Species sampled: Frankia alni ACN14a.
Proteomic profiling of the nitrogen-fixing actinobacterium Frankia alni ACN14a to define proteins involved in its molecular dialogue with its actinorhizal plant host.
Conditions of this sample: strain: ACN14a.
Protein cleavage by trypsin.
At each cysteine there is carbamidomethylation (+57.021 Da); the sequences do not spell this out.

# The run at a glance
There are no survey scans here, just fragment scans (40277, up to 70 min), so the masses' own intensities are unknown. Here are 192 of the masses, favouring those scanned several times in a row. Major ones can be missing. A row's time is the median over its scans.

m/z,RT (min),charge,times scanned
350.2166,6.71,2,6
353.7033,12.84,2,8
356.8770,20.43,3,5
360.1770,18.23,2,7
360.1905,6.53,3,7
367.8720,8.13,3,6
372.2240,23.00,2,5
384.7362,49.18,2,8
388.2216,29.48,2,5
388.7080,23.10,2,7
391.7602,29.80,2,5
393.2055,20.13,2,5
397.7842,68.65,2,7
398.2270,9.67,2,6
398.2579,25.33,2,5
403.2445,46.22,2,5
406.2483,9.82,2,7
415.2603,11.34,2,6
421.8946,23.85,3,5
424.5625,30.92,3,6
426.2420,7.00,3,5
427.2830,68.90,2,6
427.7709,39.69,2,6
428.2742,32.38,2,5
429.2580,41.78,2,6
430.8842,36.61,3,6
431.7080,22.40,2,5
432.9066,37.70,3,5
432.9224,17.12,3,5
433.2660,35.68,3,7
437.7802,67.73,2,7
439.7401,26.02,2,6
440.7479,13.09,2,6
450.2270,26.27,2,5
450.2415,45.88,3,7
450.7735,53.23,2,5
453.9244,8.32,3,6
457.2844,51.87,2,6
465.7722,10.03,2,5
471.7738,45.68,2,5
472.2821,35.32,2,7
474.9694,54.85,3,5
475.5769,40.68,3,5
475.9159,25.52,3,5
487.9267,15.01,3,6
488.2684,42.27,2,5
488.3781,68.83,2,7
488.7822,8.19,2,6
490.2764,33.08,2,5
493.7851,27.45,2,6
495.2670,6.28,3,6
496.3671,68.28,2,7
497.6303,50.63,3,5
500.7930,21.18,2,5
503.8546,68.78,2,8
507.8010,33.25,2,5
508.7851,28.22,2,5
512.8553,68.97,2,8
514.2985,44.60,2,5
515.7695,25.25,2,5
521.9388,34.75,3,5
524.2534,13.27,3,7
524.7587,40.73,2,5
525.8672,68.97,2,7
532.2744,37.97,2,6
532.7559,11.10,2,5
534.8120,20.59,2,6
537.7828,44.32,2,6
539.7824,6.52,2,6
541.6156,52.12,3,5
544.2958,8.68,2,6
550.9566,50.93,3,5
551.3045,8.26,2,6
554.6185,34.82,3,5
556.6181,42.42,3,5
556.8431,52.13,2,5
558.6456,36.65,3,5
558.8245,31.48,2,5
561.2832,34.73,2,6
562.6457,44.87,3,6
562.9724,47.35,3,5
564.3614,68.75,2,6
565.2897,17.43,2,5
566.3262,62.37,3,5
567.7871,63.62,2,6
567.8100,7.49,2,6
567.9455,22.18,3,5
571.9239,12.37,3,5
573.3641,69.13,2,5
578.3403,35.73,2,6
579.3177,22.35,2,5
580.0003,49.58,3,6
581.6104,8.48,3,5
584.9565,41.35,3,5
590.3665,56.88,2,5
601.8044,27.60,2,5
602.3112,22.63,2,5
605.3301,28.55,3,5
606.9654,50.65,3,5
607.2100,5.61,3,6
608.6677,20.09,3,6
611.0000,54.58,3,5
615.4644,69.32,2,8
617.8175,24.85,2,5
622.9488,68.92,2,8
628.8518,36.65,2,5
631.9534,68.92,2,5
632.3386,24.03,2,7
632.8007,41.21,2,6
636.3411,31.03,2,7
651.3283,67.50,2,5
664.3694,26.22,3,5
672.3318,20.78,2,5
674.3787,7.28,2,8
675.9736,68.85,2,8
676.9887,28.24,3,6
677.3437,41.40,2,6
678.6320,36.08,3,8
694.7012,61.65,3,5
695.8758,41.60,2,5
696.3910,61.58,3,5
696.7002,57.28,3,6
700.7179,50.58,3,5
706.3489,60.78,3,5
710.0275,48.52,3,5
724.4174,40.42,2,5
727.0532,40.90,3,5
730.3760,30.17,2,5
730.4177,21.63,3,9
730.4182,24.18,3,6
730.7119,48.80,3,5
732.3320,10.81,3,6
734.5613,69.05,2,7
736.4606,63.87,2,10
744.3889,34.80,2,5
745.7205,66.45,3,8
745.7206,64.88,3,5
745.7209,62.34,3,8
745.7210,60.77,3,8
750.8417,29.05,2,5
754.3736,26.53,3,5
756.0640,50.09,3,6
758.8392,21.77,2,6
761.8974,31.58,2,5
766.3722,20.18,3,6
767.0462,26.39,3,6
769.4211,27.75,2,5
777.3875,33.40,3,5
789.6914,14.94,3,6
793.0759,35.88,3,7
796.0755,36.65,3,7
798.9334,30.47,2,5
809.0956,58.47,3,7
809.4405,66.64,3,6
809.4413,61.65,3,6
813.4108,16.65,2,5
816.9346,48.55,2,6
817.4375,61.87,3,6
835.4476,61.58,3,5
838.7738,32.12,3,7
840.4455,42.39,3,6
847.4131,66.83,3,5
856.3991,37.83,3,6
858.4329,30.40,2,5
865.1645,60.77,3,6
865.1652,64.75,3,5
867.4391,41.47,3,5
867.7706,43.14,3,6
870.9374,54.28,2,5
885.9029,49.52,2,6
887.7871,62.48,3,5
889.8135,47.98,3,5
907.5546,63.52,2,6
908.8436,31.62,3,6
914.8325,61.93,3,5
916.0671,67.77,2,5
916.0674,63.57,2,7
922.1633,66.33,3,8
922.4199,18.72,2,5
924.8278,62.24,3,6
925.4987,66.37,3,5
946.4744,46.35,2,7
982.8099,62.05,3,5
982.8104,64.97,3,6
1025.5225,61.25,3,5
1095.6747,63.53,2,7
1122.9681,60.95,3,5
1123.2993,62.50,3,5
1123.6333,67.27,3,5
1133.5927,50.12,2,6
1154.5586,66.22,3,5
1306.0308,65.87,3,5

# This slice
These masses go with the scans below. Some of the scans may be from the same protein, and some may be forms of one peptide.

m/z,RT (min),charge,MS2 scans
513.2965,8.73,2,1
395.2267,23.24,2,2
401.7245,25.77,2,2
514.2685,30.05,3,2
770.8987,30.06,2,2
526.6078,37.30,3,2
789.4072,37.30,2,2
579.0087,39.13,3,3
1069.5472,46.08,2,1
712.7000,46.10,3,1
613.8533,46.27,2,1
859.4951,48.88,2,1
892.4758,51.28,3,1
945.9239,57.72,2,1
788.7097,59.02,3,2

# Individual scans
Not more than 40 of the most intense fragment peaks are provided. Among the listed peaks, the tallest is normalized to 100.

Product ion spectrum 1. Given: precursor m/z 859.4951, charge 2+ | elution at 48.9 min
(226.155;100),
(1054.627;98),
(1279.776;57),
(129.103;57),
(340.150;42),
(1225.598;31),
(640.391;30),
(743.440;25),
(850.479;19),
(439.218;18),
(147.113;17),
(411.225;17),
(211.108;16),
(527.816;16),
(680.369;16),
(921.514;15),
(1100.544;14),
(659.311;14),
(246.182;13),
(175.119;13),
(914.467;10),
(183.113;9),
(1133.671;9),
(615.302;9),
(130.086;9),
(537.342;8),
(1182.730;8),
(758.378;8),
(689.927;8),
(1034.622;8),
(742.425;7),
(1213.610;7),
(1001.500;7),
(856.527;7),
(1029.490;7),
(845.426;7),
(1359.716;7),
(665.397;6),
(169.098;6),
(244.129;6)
ID: (pyro)-QVEVPKPTIGAGQALVK
How sure: 99%
Competing matches: n/a
Fragment annotation:
| m/z | ion |
|---|---|
| 129.103 | y1-H2O |
| 130.086 | y1-NH3 |
| 147.113 | y1 |
| 183.113 | a2 |
| 211.108 | b2 |
| 226.155 | int. PK |
| 246.182 | y2 |
| 340.150 | b3 |
| 411.225 | a4 |
| 439.218 | b4 |
| 527.816 | y11++ |
| 537.342 | int. PKPTI |
| 640.391 | y13++ |
| 680.369 | b14++ |
| 689.927 | y14++ |
| 743.440 | y8 |
| 856.527 | y9 |
| 1054.627 | y11 |
| 1182.730 | y12 |
| 1279.776 | y13 |
| 1359.716 | b14 |

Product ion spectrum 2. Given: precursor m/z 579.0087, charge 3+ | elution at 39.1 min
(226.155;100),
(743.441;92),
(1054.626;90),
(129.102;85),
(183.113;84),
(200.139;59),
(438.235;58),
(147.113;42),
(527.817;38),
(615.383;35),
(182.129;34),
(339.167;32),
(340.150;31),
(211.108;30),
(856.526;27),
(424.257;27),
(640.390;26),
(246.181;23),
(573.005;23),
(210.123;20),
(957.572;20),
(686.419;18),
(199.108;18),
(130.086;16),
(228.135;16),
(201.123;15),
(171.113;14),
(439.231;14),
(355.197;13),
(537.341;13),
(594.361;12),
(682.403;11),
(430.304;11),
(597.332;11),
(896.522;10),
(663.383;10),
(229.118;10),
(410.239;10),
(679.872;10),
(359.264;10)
Compared with scan 1, the neutral mass is about 17.03 Da heavier. Recurring here: that scan's y1, y2, y8, y9, y11, y11++ and y13++. Moved by the same mass: scan 1's b2 to 228.135.
ID: QVEVPKPTIGAGQALVK
How sure: 99%
Competing matches: n/a
Fragment annotation:
| m/z | ion |
|---|---|
| 129.102 | y1-H2O |
| 130.086 | y1-NH3 |
| 147.113 | y1 |
| 171.113 | int. IG |
| 199.108 | int. PT |
| 200.139 | a2 |
| 201.123 | int. VE-CO |
| 210.123 | b2-H2O |
| 211.108 | b2-NH3 |
| 226.155 | int. PK |
| 228.135 | b2 |
| 229.118 | int. VE |
| 246.181 | y2 |
| 339.167 | b3-H2O |
| 340.150 | b3-NH3 |
| 359.264 | y3 |
| 424.257 | int. PKPT |
| 430.304 | y4 |
| 438.235 | b4-H2O |
| 527.817 | y11++ |
| 537.341 | int. PKPTI |
| 573.005 | prec-H2O+++ |
| 594.361 | int. PKPTIG |
| 615.383 | y6 |
| 640.390 | y13++ |
| 663.383 | b6-H2O |
| 679.872 | b14-H2O++ |
| 686.419 | y7 |
| 743.441 | y8 |
| 856.526 | y9 |
| 957.572 | y10 |
| 1054.626 | y11 |

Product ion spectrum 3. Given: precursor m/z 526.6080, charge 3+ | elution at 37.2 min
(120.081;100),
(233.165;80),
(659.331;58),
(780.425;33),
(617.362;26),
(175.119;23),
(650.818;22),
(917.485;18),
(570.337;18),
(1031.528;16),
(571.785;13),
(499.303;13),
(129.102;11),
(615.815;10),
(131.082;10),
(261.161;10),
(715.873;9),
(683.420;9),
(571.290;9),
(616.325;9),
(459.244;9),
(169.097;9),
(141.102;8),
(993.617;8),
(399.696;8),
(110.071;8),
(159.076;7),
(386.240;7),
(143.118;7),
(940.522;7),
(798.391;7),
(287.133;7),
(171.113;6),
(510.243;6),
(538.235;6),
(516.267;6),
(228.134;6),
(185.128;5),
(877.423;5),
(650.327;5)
ID: FISAQNHYSLLER
How sure: 99%
Competing matches: n/a
Fragment annotation:
| m/z | ion |
|---|---|
| 110.071 | imm(H) |
| 120.081 | imm(F) |
| 131.082 | int. SA-CO |
| 159.076 | int. SA |
| 175.119 | y1 |
| 233.165 | a2 |
| 261.161 | b2 |
| 287.133 | y2-NH3 |
| 399.696 | b7++ |
| 459.244 | y7++ |
| 516.267 | y8++ |
| 571.290 | y9-H2O++ |
| 571.785 | y9-NH3++ |
| 615.815 | y10++ |
| 617.362 | y5 |
| 650.327 | y11-H2O++ |
| 650.818 | y11-NH3++ |
| 659.331 | y11++ |
| 715.873 | y12++ |
| 780.425 | y6 |
| 798.391 | b7 |
| 917.485 | y7 |
| 1031.528 | y8 |

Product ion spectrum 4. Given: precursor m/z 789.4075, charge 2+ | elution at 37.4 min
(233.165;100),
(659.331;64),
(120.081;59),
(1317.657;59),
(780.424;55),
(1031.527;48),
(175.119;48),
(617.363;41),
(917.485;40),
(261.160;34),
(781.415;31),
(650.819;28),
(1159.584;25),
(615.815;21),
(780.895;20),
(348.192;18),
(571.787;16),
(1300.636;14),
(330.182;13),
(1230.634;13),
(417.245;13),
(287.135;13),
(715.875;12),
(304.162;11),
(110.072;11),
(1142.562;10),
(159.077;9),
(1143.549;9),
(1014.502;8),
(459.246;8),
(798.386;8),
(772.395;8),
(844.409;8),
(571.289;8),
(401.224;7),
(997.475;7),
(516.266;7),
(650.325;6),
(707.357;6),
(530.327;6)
Same neutral mass as scan 3, in a different charge state and at about the same time. The peaks in common include that scan's y6, y7, y7++, y8, y8++, y10++, y11++ and y12++.
ID: FISAQNHYSLLER
How sure: 99%
Competing matches: n/a
Fragment annotation:
| m/z | ion |
|---|---|
| 110.072 | imm(H) |
| 120.081 | imm(F) |
| 159.077 | int. SA |
| 175.119 | y1 |
| 233.165 | a2 |
| 261.160 | b2 |
| 287.135 | y2-NH3 |
| 304.162 | y2 |
| 330.182 | b3-H2O |
| 348.192 | b3 |
| 417.245 | y3 |
| 459.246 | y7++ |
| 516.266 | y8++ |
| 530.327 | y4 |
| 571.289 | y9-H2O++ |
| 571.787 | y9-NH3++ |
| 615.815 | y10++ |
| 617.363 | y5 |
| 650.325 | y11-H2O++ |
| 650.819 | y11-NH3++ |
| 659.331 | y11++ |
| 707.357 | y12-NH3++ |
| 715.875 | y12++ |
| 780.424 | y6 |
| 780.895 | prec-NH3++ |
| 798.386 | b7 |
| 917.485 | y7 |
| 1014.502 | y8-NH3 |
| 1031.527 | y8 |
| 1142.562 | y9-NH3 |
| 1143.549 | b10-H2O |
| 1159.584 | y9 |
| 1230.634 | y10 |
| 1300.636 | y11-NH3 |
| 1317.657 | y11 |

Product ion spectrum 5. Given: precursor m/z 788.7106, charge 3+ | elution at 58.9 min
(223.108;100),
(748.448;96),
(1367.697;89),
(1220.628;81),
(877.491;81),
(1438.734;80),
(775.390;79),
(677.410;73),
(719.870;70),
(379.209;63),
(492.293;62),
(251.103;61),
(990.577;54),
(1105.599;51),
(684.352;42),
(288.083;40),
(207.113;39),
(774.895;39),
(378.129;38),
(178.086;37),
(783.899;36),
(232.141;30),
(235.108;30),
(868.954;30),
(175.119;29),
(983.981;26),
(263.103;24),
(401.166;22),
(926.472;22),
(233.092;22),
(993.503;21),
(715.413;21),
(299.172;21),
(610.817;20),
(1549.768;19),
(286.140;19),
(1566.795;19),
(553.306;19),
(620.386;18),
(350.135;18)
ID: YSFDDGLQAFDDLEAGKIFGR
How sure: 99%
Competing matches: n/a
Fragment annotation:
| m/z | ion |
|---|---|
| 175.119 | y1 |
| 207.113 | int. SF-CO |
| 223.108 | a2 |
| 232.141 | y2 |
| 233.092 | b2-H2O |
| 235.108 | int. SF |
| 251.103 | b2 |
| 263.103 | int. FD |
| 286.140 | int. DGL |
| 288.083 | int. DDG |
| 299.172 | int. GLQ |
| 350.135 | int. SFD |
| 378.129 | int. FDD |
| 379.209 | y3 |
| 401.166 | int. DDGL |
| 492.293 | y4 |
| 553.306 | y10++ |
| 610.817 | y11++ |
| 620.386 | y5 |
| 677.410 | y6 |
| 684.352 | y12++ |
| 719.870 | y13++ |
| 748.448 | y7 |
| 774.895 | y14-H2O++ |
| 775.390 | y14-NH3++ |
| 783.899 | y14++ |
| 868.954 | y16++ |
| 877.491 | y8 |
| 926.472 | y17++ |
| 983.981 | y18++ |
| 990.577 | y9 |
| 1105.599 | y10 |
| 1220.628 | y11 |
| 1367.697 | y12 |
| 1438.734 | y13 |
| 1549.768 | y14-NH3 |
| 1566.795 | y14 |

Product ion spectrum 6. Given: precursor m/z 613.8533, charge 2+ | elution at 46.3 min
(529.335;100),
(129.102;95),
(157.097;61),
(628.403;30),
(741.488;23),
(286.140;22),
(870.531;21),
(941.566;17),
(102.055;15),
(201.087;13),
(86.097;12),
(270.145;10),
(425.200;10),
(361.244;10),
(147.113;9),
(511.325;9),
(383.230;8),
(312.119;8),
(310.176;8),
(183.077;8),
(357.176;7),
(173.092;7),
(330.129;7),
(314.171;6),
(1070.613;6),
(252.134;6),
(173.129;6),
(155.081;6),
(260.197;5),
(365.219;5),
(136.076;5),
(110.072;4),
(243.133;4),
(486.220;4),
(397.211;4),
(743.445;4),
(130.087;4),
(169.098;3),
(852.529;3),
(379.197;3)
ID: GVEAELVPATLK
How sure: 99%
Competing matches: n/a
Fragment annotation:
| m/z | ion |
|---|---|
| 86.097 | imm(L/I) |
| 102.055 | imm(E) |
| 129.102 | a2 |
| 130.087 | y1-NH3 |
| 147.113 | y1 |
| 155.081 | int. AT-H2O |
| 157.097 | b2 |
| 169.098 | int. PA |
| 173.092 | int. AT |
| 183.077 | int. EA-H2O |
| 201.087 | int. EA |
| 243.133 | int. EL |
| 252.134 | int. PAT-H2O |
| 260.197 | y2 |
| 270.145 | int. PAT |
| 286.140 | b3 |
| 312.119 | int. EAE-H2O |
| 314.171 | int. AEL |
| 330.129 | int. EAE |
| 357.176 | b4 |
| 361.244 | y3 |
| 383.230 | int. PATL |
| 486.220 | b5 |
| 511.325 | y5-H2O |
| 529.335 | y5 |
| 628.403 | y6 |
| 741.488 | y7 |
| 870.531 | y8 |
| 941.566 | y9 |
| 1070.613 | y10 |

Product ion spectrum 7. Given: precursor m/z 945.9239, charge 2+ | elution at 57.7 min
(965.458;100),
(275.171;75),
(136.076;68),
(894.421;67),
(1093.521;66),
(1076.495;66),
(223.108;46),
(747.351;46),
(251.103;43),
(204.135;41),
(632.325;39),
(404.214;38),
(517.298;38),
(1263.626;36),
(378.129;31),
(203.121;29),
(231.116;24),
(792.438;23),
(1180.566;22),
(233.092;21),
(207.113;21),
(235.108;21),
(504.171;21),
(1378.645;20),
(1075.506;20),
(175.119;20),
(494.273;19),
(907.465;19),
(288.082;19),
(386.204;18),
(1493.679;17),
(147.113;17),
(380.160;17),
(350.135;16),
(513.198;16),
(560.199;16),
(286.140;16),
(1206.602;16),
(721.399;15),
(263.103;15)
Relative to scan 5, this peptide measures about 473.28 Da lighter. The peaks in common include that scan's b2. Shifted by that mass: scan 5's y5 to 147.113 (y1 here), y6 to 204.135 (y2 here), y7 to 275.171 (y3 here), y8 to 404.214 (y4 here), y9 to 517.298 (y5 here).
ID: YSFDDGLQAFDDLEAGK
How sure: 99%
Competing matches: n/a
Fragment annotation:
| m/z | ion |
|---|---|
| 136.076 | imm(Y) |
| 147.113 | y1 |
| 204.135 | y2 |
| 207.113 | int. SF-CO |
| 223.108 | a2 |
| 233.092 | b2-H2O |
| 235.108 | int. SF |
| 251.103 | b2 |
| 263.103 | int. FD |
| 275.171 | y3 |
| 286.140 | int. DGL |
| 288.082 | int. DDG |
| 350.135 | int. SFD |
| 378.129 | int. FDD |
| 380.160 | b3-H2O |
| 386.204 | y4-H2O |
| 404.214 | y4 |
| 513.198 | b4 |
| 517.298 | y5 |
| 632.325 | y6 |
| 747.351 | y7 |
| 894.421 | y8 |
| 965.458 | y9 |
| 1075.506 | y10-H2O |
| 1076.495 | y10-NH3 |
| 1093.521 | y10 |
| 1206.602 | y11 |
| 1263.626 | y12 |
| 1378.645 | y13 |
| 1493.679 | y14 |

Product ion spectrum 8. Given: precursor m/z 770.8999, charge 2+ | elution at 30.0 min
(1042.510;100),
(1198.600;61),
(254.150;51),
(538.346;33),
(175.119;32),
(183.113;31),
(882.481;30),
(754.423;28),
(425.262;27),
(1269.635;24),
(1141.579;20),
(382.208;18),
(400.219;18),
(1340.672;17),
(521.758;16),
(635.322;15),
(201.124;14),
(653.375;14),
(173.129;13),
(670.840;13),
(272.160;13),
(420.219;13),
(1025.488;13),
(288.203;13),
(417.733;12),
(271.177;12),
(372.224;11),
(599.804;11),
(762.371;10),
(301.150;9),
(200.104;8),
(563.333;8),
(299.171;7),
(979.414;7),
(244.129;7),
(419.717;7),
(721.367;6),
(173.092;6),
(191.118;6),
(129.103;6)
ID: VTAAGVCQTDIHIR
How sure: 99%
Competing matches: n/a
Fragment annotation:
| m/z | ion |
|---|---|
| 173.092 | int. TA |
| 173.129 | a2 |
| 175.119 | y1 |
| 183.113 | b2-H2O |
| 200.104 | int. AAG |
| 201.124 | b2 |
| 244.129 | int. TAA |
| 254.150 | b3-H2O |
| 271.177 | y2-NH3 |
| 272.160 | b3 |
| 288.203 | y2 |
| 299.171 | int. AAGV |
| 301.150 | int. TAAG |
| 372.224 | a5 |
| 382.208 | b5-H2O |
| 400.219 | b5 |
| 425.262 | y3 |
| 521.758 | y8++ |
| 538.346 | y4 |
| 599.804 | y10++ |
| 635.322 | y11++ |
| 653.375 | y5 |
| 670.840 | y12++ |
| 721.367 | y13++ |
| 754.423 | y6 |
| 882.481 | y7 |
| 1025.488 | y8-NH3 |
| 1042.510 | y8 |
| 1141.579 | y9 |
| 1198.600 | y10 |
| 1269.635 | y11 |
| 1340.672 | y12 |

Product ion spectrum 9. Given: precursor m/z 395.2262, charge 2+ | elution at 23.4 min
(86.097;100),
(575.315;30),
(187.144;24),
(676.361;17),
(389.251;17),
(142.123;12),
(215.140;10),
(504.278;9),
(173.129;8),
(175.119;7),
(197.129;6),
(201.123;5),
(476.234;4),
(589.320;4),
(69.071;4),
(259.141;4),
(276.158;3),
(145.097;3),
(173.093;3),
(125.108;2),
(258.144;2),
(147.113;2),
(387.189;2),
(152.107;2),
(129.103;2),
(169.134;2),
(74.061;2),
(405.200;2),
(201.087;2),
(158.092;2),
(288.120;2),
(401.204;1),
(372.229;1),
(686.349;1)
ID: ITADLTR
How sure: 99%
Competing matches: n/a
Fragment annotation:
| m/z | ion |
|---|---|
| 74.061 | imm(T) |
| 86.097 | imm(L/I) |
| 145.097 | int. TA-CO |
| 158.092 | y1-NH3 |
| 173.093 | int. TA |
| 175.119 | y1 |
| 187.144 | a2 |
| 197.129 | b2-H2O |
| 215.140 | b2 |
| 259.141 | y2-NH3 |
| 288.120 | int. TAD |
| 372.229 | y3-NH3 |
| 389.251 | y3 |
| 401.204 | b4 |
| 504.278 | y4 |
| 575.315 | y5 |
| 676.361 | y6 |

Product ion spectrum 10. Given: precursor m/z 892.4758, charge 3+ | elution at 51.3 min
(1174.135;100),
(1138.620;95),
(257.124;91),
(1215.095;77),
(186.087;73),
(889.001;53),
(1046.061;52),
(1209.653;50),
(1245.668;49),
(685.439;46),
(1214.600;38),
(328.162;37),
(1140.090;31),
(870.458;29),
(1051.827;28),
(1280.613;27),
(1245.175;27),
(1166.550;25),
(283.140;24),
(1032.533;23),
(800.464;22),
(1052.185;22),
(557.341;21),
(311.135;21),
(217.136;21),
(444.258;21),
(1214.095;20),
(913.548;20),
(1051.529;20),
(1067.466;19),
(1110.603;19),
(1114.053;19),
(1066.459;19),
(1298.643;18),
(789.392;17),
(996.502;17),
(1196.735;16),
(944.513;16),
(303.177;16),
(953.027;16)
ID: ANAAAGQWQPRPDDLAVLDKIAPTR via the M+1 peak
How sure: 99%
Competing matches: n/a
Fragment annotation:
| m/z | ion |
|---|---|
| 186.087 | b2 |
| 257.124 | b3 |
| 311.135 | b4-NH3 |
| 328.162 | b4 |
| 444.258 | y4 |
| 557.341 | y5 |
| 685.439 | y6 |
| 800.464 | y7 |
| 889.001 | y16++ |
| 913.548 | y8 |
| 944.513 | y17-NH3++ |
| 953.027 | y17++ |
| 1046.061 | y18++ |
| 1138.620 | y20++ |
| 1174.135 | y21++ |
| 1196.735 | y11 |
| 1209.653 | y22++ |
| 1245.175 | y23++ |
| 1245.668 | y23++ M+1 |

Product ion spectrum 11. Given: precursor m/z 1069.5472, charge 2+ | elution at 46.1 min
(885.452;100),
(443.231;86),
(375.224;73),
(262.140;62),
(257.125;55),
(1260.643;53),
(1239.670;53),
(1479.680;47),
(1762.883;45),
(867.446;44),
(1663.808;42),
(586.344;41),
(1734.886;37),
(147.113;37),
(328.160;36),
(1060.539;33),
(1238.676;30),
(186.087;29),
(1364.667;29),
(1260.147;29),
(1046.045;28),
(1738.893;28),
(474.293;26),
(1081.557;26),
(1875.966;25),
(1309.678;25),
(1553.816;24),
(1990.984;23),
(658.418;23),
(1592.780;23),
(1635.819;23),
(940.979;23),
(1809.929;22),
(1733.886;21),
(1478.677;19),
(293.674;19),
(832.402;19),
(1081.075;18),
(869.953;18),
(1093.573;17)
ID: ANAAAGQWQ(deam)PRPDDLAVLDK via the M+1 peak
How sure: 85%
Competing matches: n/a
Fragment annotation:
| m/z | ion |
|---|---|
| 147.113 | y1 |
| 186.087 | b2 |
| 257.125 | b3 |
| 262.140 | y2 |
| 328.160 | b4 |
| 375.224 | y3 |
| 474.293 | y4 |
| 658.418 | y6 |
| 832.402 | b16++ |
| 869.953 | y15++ |
| 940.979 | y17++ |
| 1060.539 | prec-NH3++ |
| 1238.676 | y11 |
| 1239.670 | y11 M+1 |
| 1364.667 | b13 |
| 1479.680 | b14 |
| 1553.816 | y13 |
| 1592.780 | b15 |
| 1663.808 | b16 |
| 1738.893 | y15 |
| 1762.883 | b17 |
| 1809.929 | y16 |
| 1875.966 | b18 |
| 1990.984 | b19 |

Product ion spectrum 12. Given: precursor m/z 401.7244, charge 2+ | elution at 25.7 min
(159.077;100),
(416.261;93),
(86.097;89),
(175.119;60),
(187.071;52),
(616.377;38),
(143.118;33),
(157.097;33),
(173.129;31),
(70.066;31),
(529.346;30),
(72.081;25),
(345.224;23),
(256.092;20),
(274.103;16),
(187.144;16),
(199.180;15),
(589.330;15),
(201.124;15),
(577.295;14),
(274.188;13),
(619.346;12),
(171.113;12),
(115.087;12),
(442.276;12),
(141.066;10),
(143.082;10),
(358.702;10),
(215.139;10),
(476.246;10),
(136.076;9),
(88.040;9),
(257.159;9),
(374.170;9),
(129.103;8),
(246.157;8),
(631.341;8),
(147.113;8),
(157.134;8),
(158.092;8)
ID: DASLAAVR
How sure: 99%
Competing matches: n/a
Fragment annotation:
| m/z | ion |
|---|---|
| 72.081 | imm(V) |
| 86.097 | imm(L/I) |
| 88.040 | a1 |
| 115.087 | int. AA-CO |
| 143.082 | int. AA |
| 143.118 | int. AV-CO |
| 158.092 | y1-NH3 |
| 159.077 | a2 |
| 171.113 | int. AV |
| 173.129 | int. SL-CO |
| 175.119 | y1 |
| 187.071 | b2 |
| 201.124 | int. SL |
| 256.092 | b3-H2O |
| 257.159 | y2-NH3 |
| 274.103 | b3 |
| 274.188 | y2 |
| 345.224 | y3 |
| 416.261 | y4 |
| 529.346 | y5 |
| 616.377 | y6 |

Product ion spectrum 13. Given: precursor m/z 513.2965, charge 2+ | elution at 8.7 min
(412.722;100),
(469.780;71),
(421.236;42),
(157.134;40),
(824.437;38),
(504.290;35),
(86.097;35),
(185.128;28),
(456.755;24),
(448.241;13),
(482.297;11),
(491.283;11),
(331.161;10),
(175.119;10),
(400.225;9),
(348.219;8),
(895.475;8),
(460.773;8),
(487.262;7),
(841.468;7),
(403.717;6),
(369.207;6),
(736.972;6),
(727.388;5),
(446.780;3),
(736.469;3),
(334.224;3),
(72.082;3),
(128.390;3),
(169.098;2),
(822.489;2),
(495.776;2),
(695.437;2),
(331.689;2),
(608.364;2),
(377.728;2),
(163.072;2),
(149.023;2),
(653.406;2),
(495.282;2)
ID: IAPTRRPAGS
How sure: 99%
Competing matches: n/a
Fragment annotation:
| m/z | ion |
|---|---|
| 86.097 | imm(L/I) |
| 157.134 | a2 |
| 163.072 | y2 |
| 169.098 | int. AP |
| 185.128 | b2 |
| 331.161 | y4 |
| 348.219 | b6++ |
| 412.722 | y8-NH3++ |
| 421.236 | y8++ |
| 448.241 | y9-NH3++ |
| 456.755 | y9++ |
| 460.773 | b9++ |
| 487.262 | y5 |
| 504.290 | prec-H2O++ |
| 608.364 | int. PTRRP |
| 695.437 | b6 |
| 727.388 | y7-NH3 |
| 824.437 | y8-NH3 |
| 841.468 | y8 |
| 895.475 | y9-NH3 |

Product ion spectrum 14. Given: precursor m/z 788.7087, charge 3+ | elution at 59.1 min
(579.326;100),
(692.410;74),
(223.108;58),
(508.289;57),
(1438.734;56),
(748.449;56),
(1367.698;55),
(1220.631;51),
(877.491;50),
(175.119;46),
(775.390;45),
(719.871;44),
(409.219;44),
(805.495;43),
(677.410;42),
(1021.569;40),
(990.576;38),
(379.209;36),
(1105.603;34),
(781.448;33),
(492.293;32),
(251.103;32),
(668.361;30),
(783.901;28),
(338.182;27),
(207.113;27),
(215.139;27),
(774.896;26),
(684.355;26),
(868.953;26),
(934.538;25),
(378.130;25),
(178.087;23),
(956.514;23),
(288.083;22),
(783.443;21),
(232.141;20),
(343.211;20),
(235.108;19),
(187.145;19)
Same precursor as scan 5 and at about the same time. The peaks in common include scan 5's y10, y11, y12, y12++, y13, y13++, y14++ and y16++.
ID: YSFDDGLQAFDDLEAGKIFGR
How sure: 99%
Competing matches: n/a
Fragment annotation:
| m/z | ion |
|---|---|
| 175.119 | y1 |
| 207.113 | int. SF-CO |
| 223.108 | a2 |
| 232.141 | y2 |
| 235.108 | int. SF |
| 251.103 | b2 |
| 288.083 | int. DDG |
| 378.130 | int. FDD |
| 379.209 | y3 |
| 492.293 | y4 |
| 677.410 | y6 |
| 684.355 | y12++ |
| 719.871 | y13++ |
| 748.449 | y7 |
| 774.896 | y14-H2O++ |
| 775.390 | y14-NH3++ |
| 783.901 | y14++ |
| 868.953 | y16++ |
| 877.491 | y8 |
| 990.576 | y9 |
| 1105.603 | y10 |
| 1220.631 | y11 |
| 1367.698 | y12 |
| 1438.734 | y13 |
Probable co-eluting peptide: LTVDPAALTSDADASELLAVAYR [z=3] - b2 215.139, y2 338.182, y3 409.219, y4 508.289, y5 579.326, b7 668.361, y6 692.410, b8 781.448, y7 805.495, y8 934.538, y9 1021.569

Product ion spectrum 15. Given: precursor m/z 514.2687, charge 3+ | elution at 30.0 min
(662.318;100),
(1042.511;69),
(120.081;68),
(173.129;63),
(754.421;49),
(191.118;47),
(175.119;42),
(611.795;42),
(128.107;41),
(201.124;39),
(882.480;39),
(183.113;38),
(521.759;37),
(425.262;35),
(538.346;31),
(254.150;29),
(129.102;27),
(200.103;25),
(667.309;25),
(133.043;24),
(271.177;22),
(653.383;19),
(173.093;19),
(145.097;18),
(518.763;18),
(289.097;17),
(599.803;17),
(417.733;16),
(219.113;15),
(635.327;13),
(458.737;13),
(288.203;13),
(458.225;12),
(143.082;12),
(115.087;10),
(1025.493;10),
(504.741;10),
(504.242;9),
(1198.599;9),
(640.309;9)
The same neutral mass as scan 8, at another charge and at about the same time. The peaks in common include that scan's y4, y6, y7, y8, y8++, y10, y10++ and y11++.
ID: VTAAGVCQTDIHIR
How sure: 99%
Competing matches: n/a
Fragment annotation:
| m/z | ion |
|---|---|
| 115.087 | int. AA-CO |
| 133.043 | imm(C(cam)) |
| 143.082 | int. AA |
| 145.097 | int. TA-CO |
| 173.093 | int. TA |
| 173.129 | a2 |
| 175.119 | y1 |
| 183.113 | b2-H2O |
| 200.103 | int. AAG |
| 201.124 | b2 |
| 254.150 | b3-H2O |
| 271.177 | y2-NH3 |
| 288.203 | y2 |
| 289.097 | int. CQ |
| 425.262 | y3 |
| 458.225 | int. QTDI |
| 521.759 | y8++ |
| 538.346 | y4 |
| 599.803 | y10++ |
| 635.327 | y11++ |
| 754.421 | y6 |
| 882.480 | y7 |
| 1025.493 | y8-NH3 |
| 1042.511 | y8 |
| 1198.599 | y10 |

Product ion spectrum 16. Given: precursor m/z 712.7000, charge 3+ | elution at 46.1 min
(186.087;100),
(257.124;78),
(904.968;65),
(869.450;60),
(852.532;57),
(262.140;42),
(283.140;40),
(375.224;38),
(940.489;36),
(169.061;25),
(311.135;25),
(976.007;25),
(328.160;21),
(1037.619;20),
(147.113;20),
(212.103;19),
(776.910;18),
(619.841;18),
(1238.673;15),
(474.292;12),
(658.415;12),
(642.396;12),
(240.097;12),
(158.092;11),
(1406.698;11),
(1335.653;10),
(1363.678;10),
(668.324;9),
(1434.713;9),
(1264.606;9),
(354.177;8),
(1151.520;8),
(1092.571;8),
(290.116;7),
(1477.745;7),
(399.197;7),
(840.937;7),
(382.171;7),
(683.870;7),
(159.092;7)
ID: ANAAAGQWQPRPDDLAVLDK
How sure: 99%
Competing matches: n/a
Fragment annotation:
| m/z | ion |
|---|---|
| 147.113 | y1 |
| 158.092 | a2 |
| 159.092 | imm(W) |
| 169.061 | b2-NH3 |
| 186.087 | b2 |
| 240.097 | b3-NH3 |
| 257.124 | b3 |
| 262.140 | y2 |
| 311.135 | b4-NH3 |
| 328.160 | b4 |
| 375.224 | y3 |
| 382.171 | b5-NH3 |
| 399.197 | b5 |
| 474.292 | y4 |
| 619.841 | y11++ |
| 658.415 | y6 |
| 683.870 | y12++ |
| 776.910 | y13++ |
| 840.937 | y14++ |
| 869.450 | y15++ |
| 904.968 | y16++ |
| 940.489 | y17++ |
| 976.007 | y18++ |
| 1238.673 | y11 |

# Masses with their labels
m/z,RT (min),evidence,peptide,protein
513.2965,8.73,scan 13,IAPTRRPAGS,Oxidoreductase (Q0RS45)
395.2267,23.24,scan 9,ITADLTR,Oxidoreductase putative phenylacetaldehyde reductase and alcohol dehydrogenase domains (Q0RMW0)
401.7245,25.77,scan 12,DASLAAVR,Oxidoreductase putative phenylacetaldehyde reductase and alcohol dehydrogenase domains (Q0RMW0)
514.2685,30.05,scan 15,VTAAGVCQTDIHIR,Oxidoreductase putative phenylacetaldehyde reductase and alcohol dehydrogenase domains (Q0RMW0)
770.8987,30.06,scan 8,VTAAGVCQTDIHIR,Oxidoreductase putative phenylacetaldehyde reductase and alcohol dehydrogenase domains (Q0RMW0)
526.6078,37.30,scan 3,FISAQNHYSLLER,Oxidoreductase (Q0RS45)
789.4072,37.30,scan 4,FISAQNHYSLLER,Oxidoreductase (Q0RS45)
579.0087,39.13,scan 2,QVEVPKPTIGAGQALVK,Oxidoreductase putative phenylacetaldehyde reductase and alcohol dehydrogenase domains (Q0RMW0)
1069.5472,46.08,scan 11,ANAAAGQWQ(deam)PRPDDLAVLDK via the M+1 peak,Oxidoreductase (Q0RS45)
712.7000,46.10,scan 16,ANAAAGQWQPRPDDLAVLDK,Oxidoreductase (Q0RS45)
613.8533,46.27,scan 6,GVEAELVPATLK,Oxidoreductase (Q0RS45)
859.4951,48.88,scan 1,(pyro)-QVEVPKPTIGAGQALVK,Oxidoreductase putative phenylacetaldehyde reductase and alcohol dehydrogenase domains (Q0RMW0)
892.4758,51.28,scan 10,ANAAAGQWQPRPDDLAVLDKIAPTR via the M+1 peak,Oxidoreductase (Q0RS45)
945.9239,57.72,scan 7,YSFDDGLQAFDDLEAGK,Oxidoreductase putative phenylacetaldehyde reductase and alcohol dehydrogenase domains (Q0RMW0)
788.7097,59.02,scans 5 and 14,YSFDDGLQAFDDLEAGKIFGR,Oxidoreductase putative phenylacetaldehyde reductase and alcohol dehydrogenase domains (Q0RMW0)

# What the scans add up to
- Scans 1, 2, 5, 7, 8, 9, 12, 14 and 15: 6 peptides of Oxidoreductase putative phenylacetaldehyde reductase and alcohol dehydrogenase domains (FRAAL2487, Q0RMW0). These scans cover residues 24-54, 214-221 and 324-351 of its 361 residues.
- Scans 3, 4, 6, 10, 11, 13 and 16: 5 peptides of Oxidoreductase (FRAAL0954, Q0RS45). These scans cover residues 199-223 and 313-342 of its 342 residues.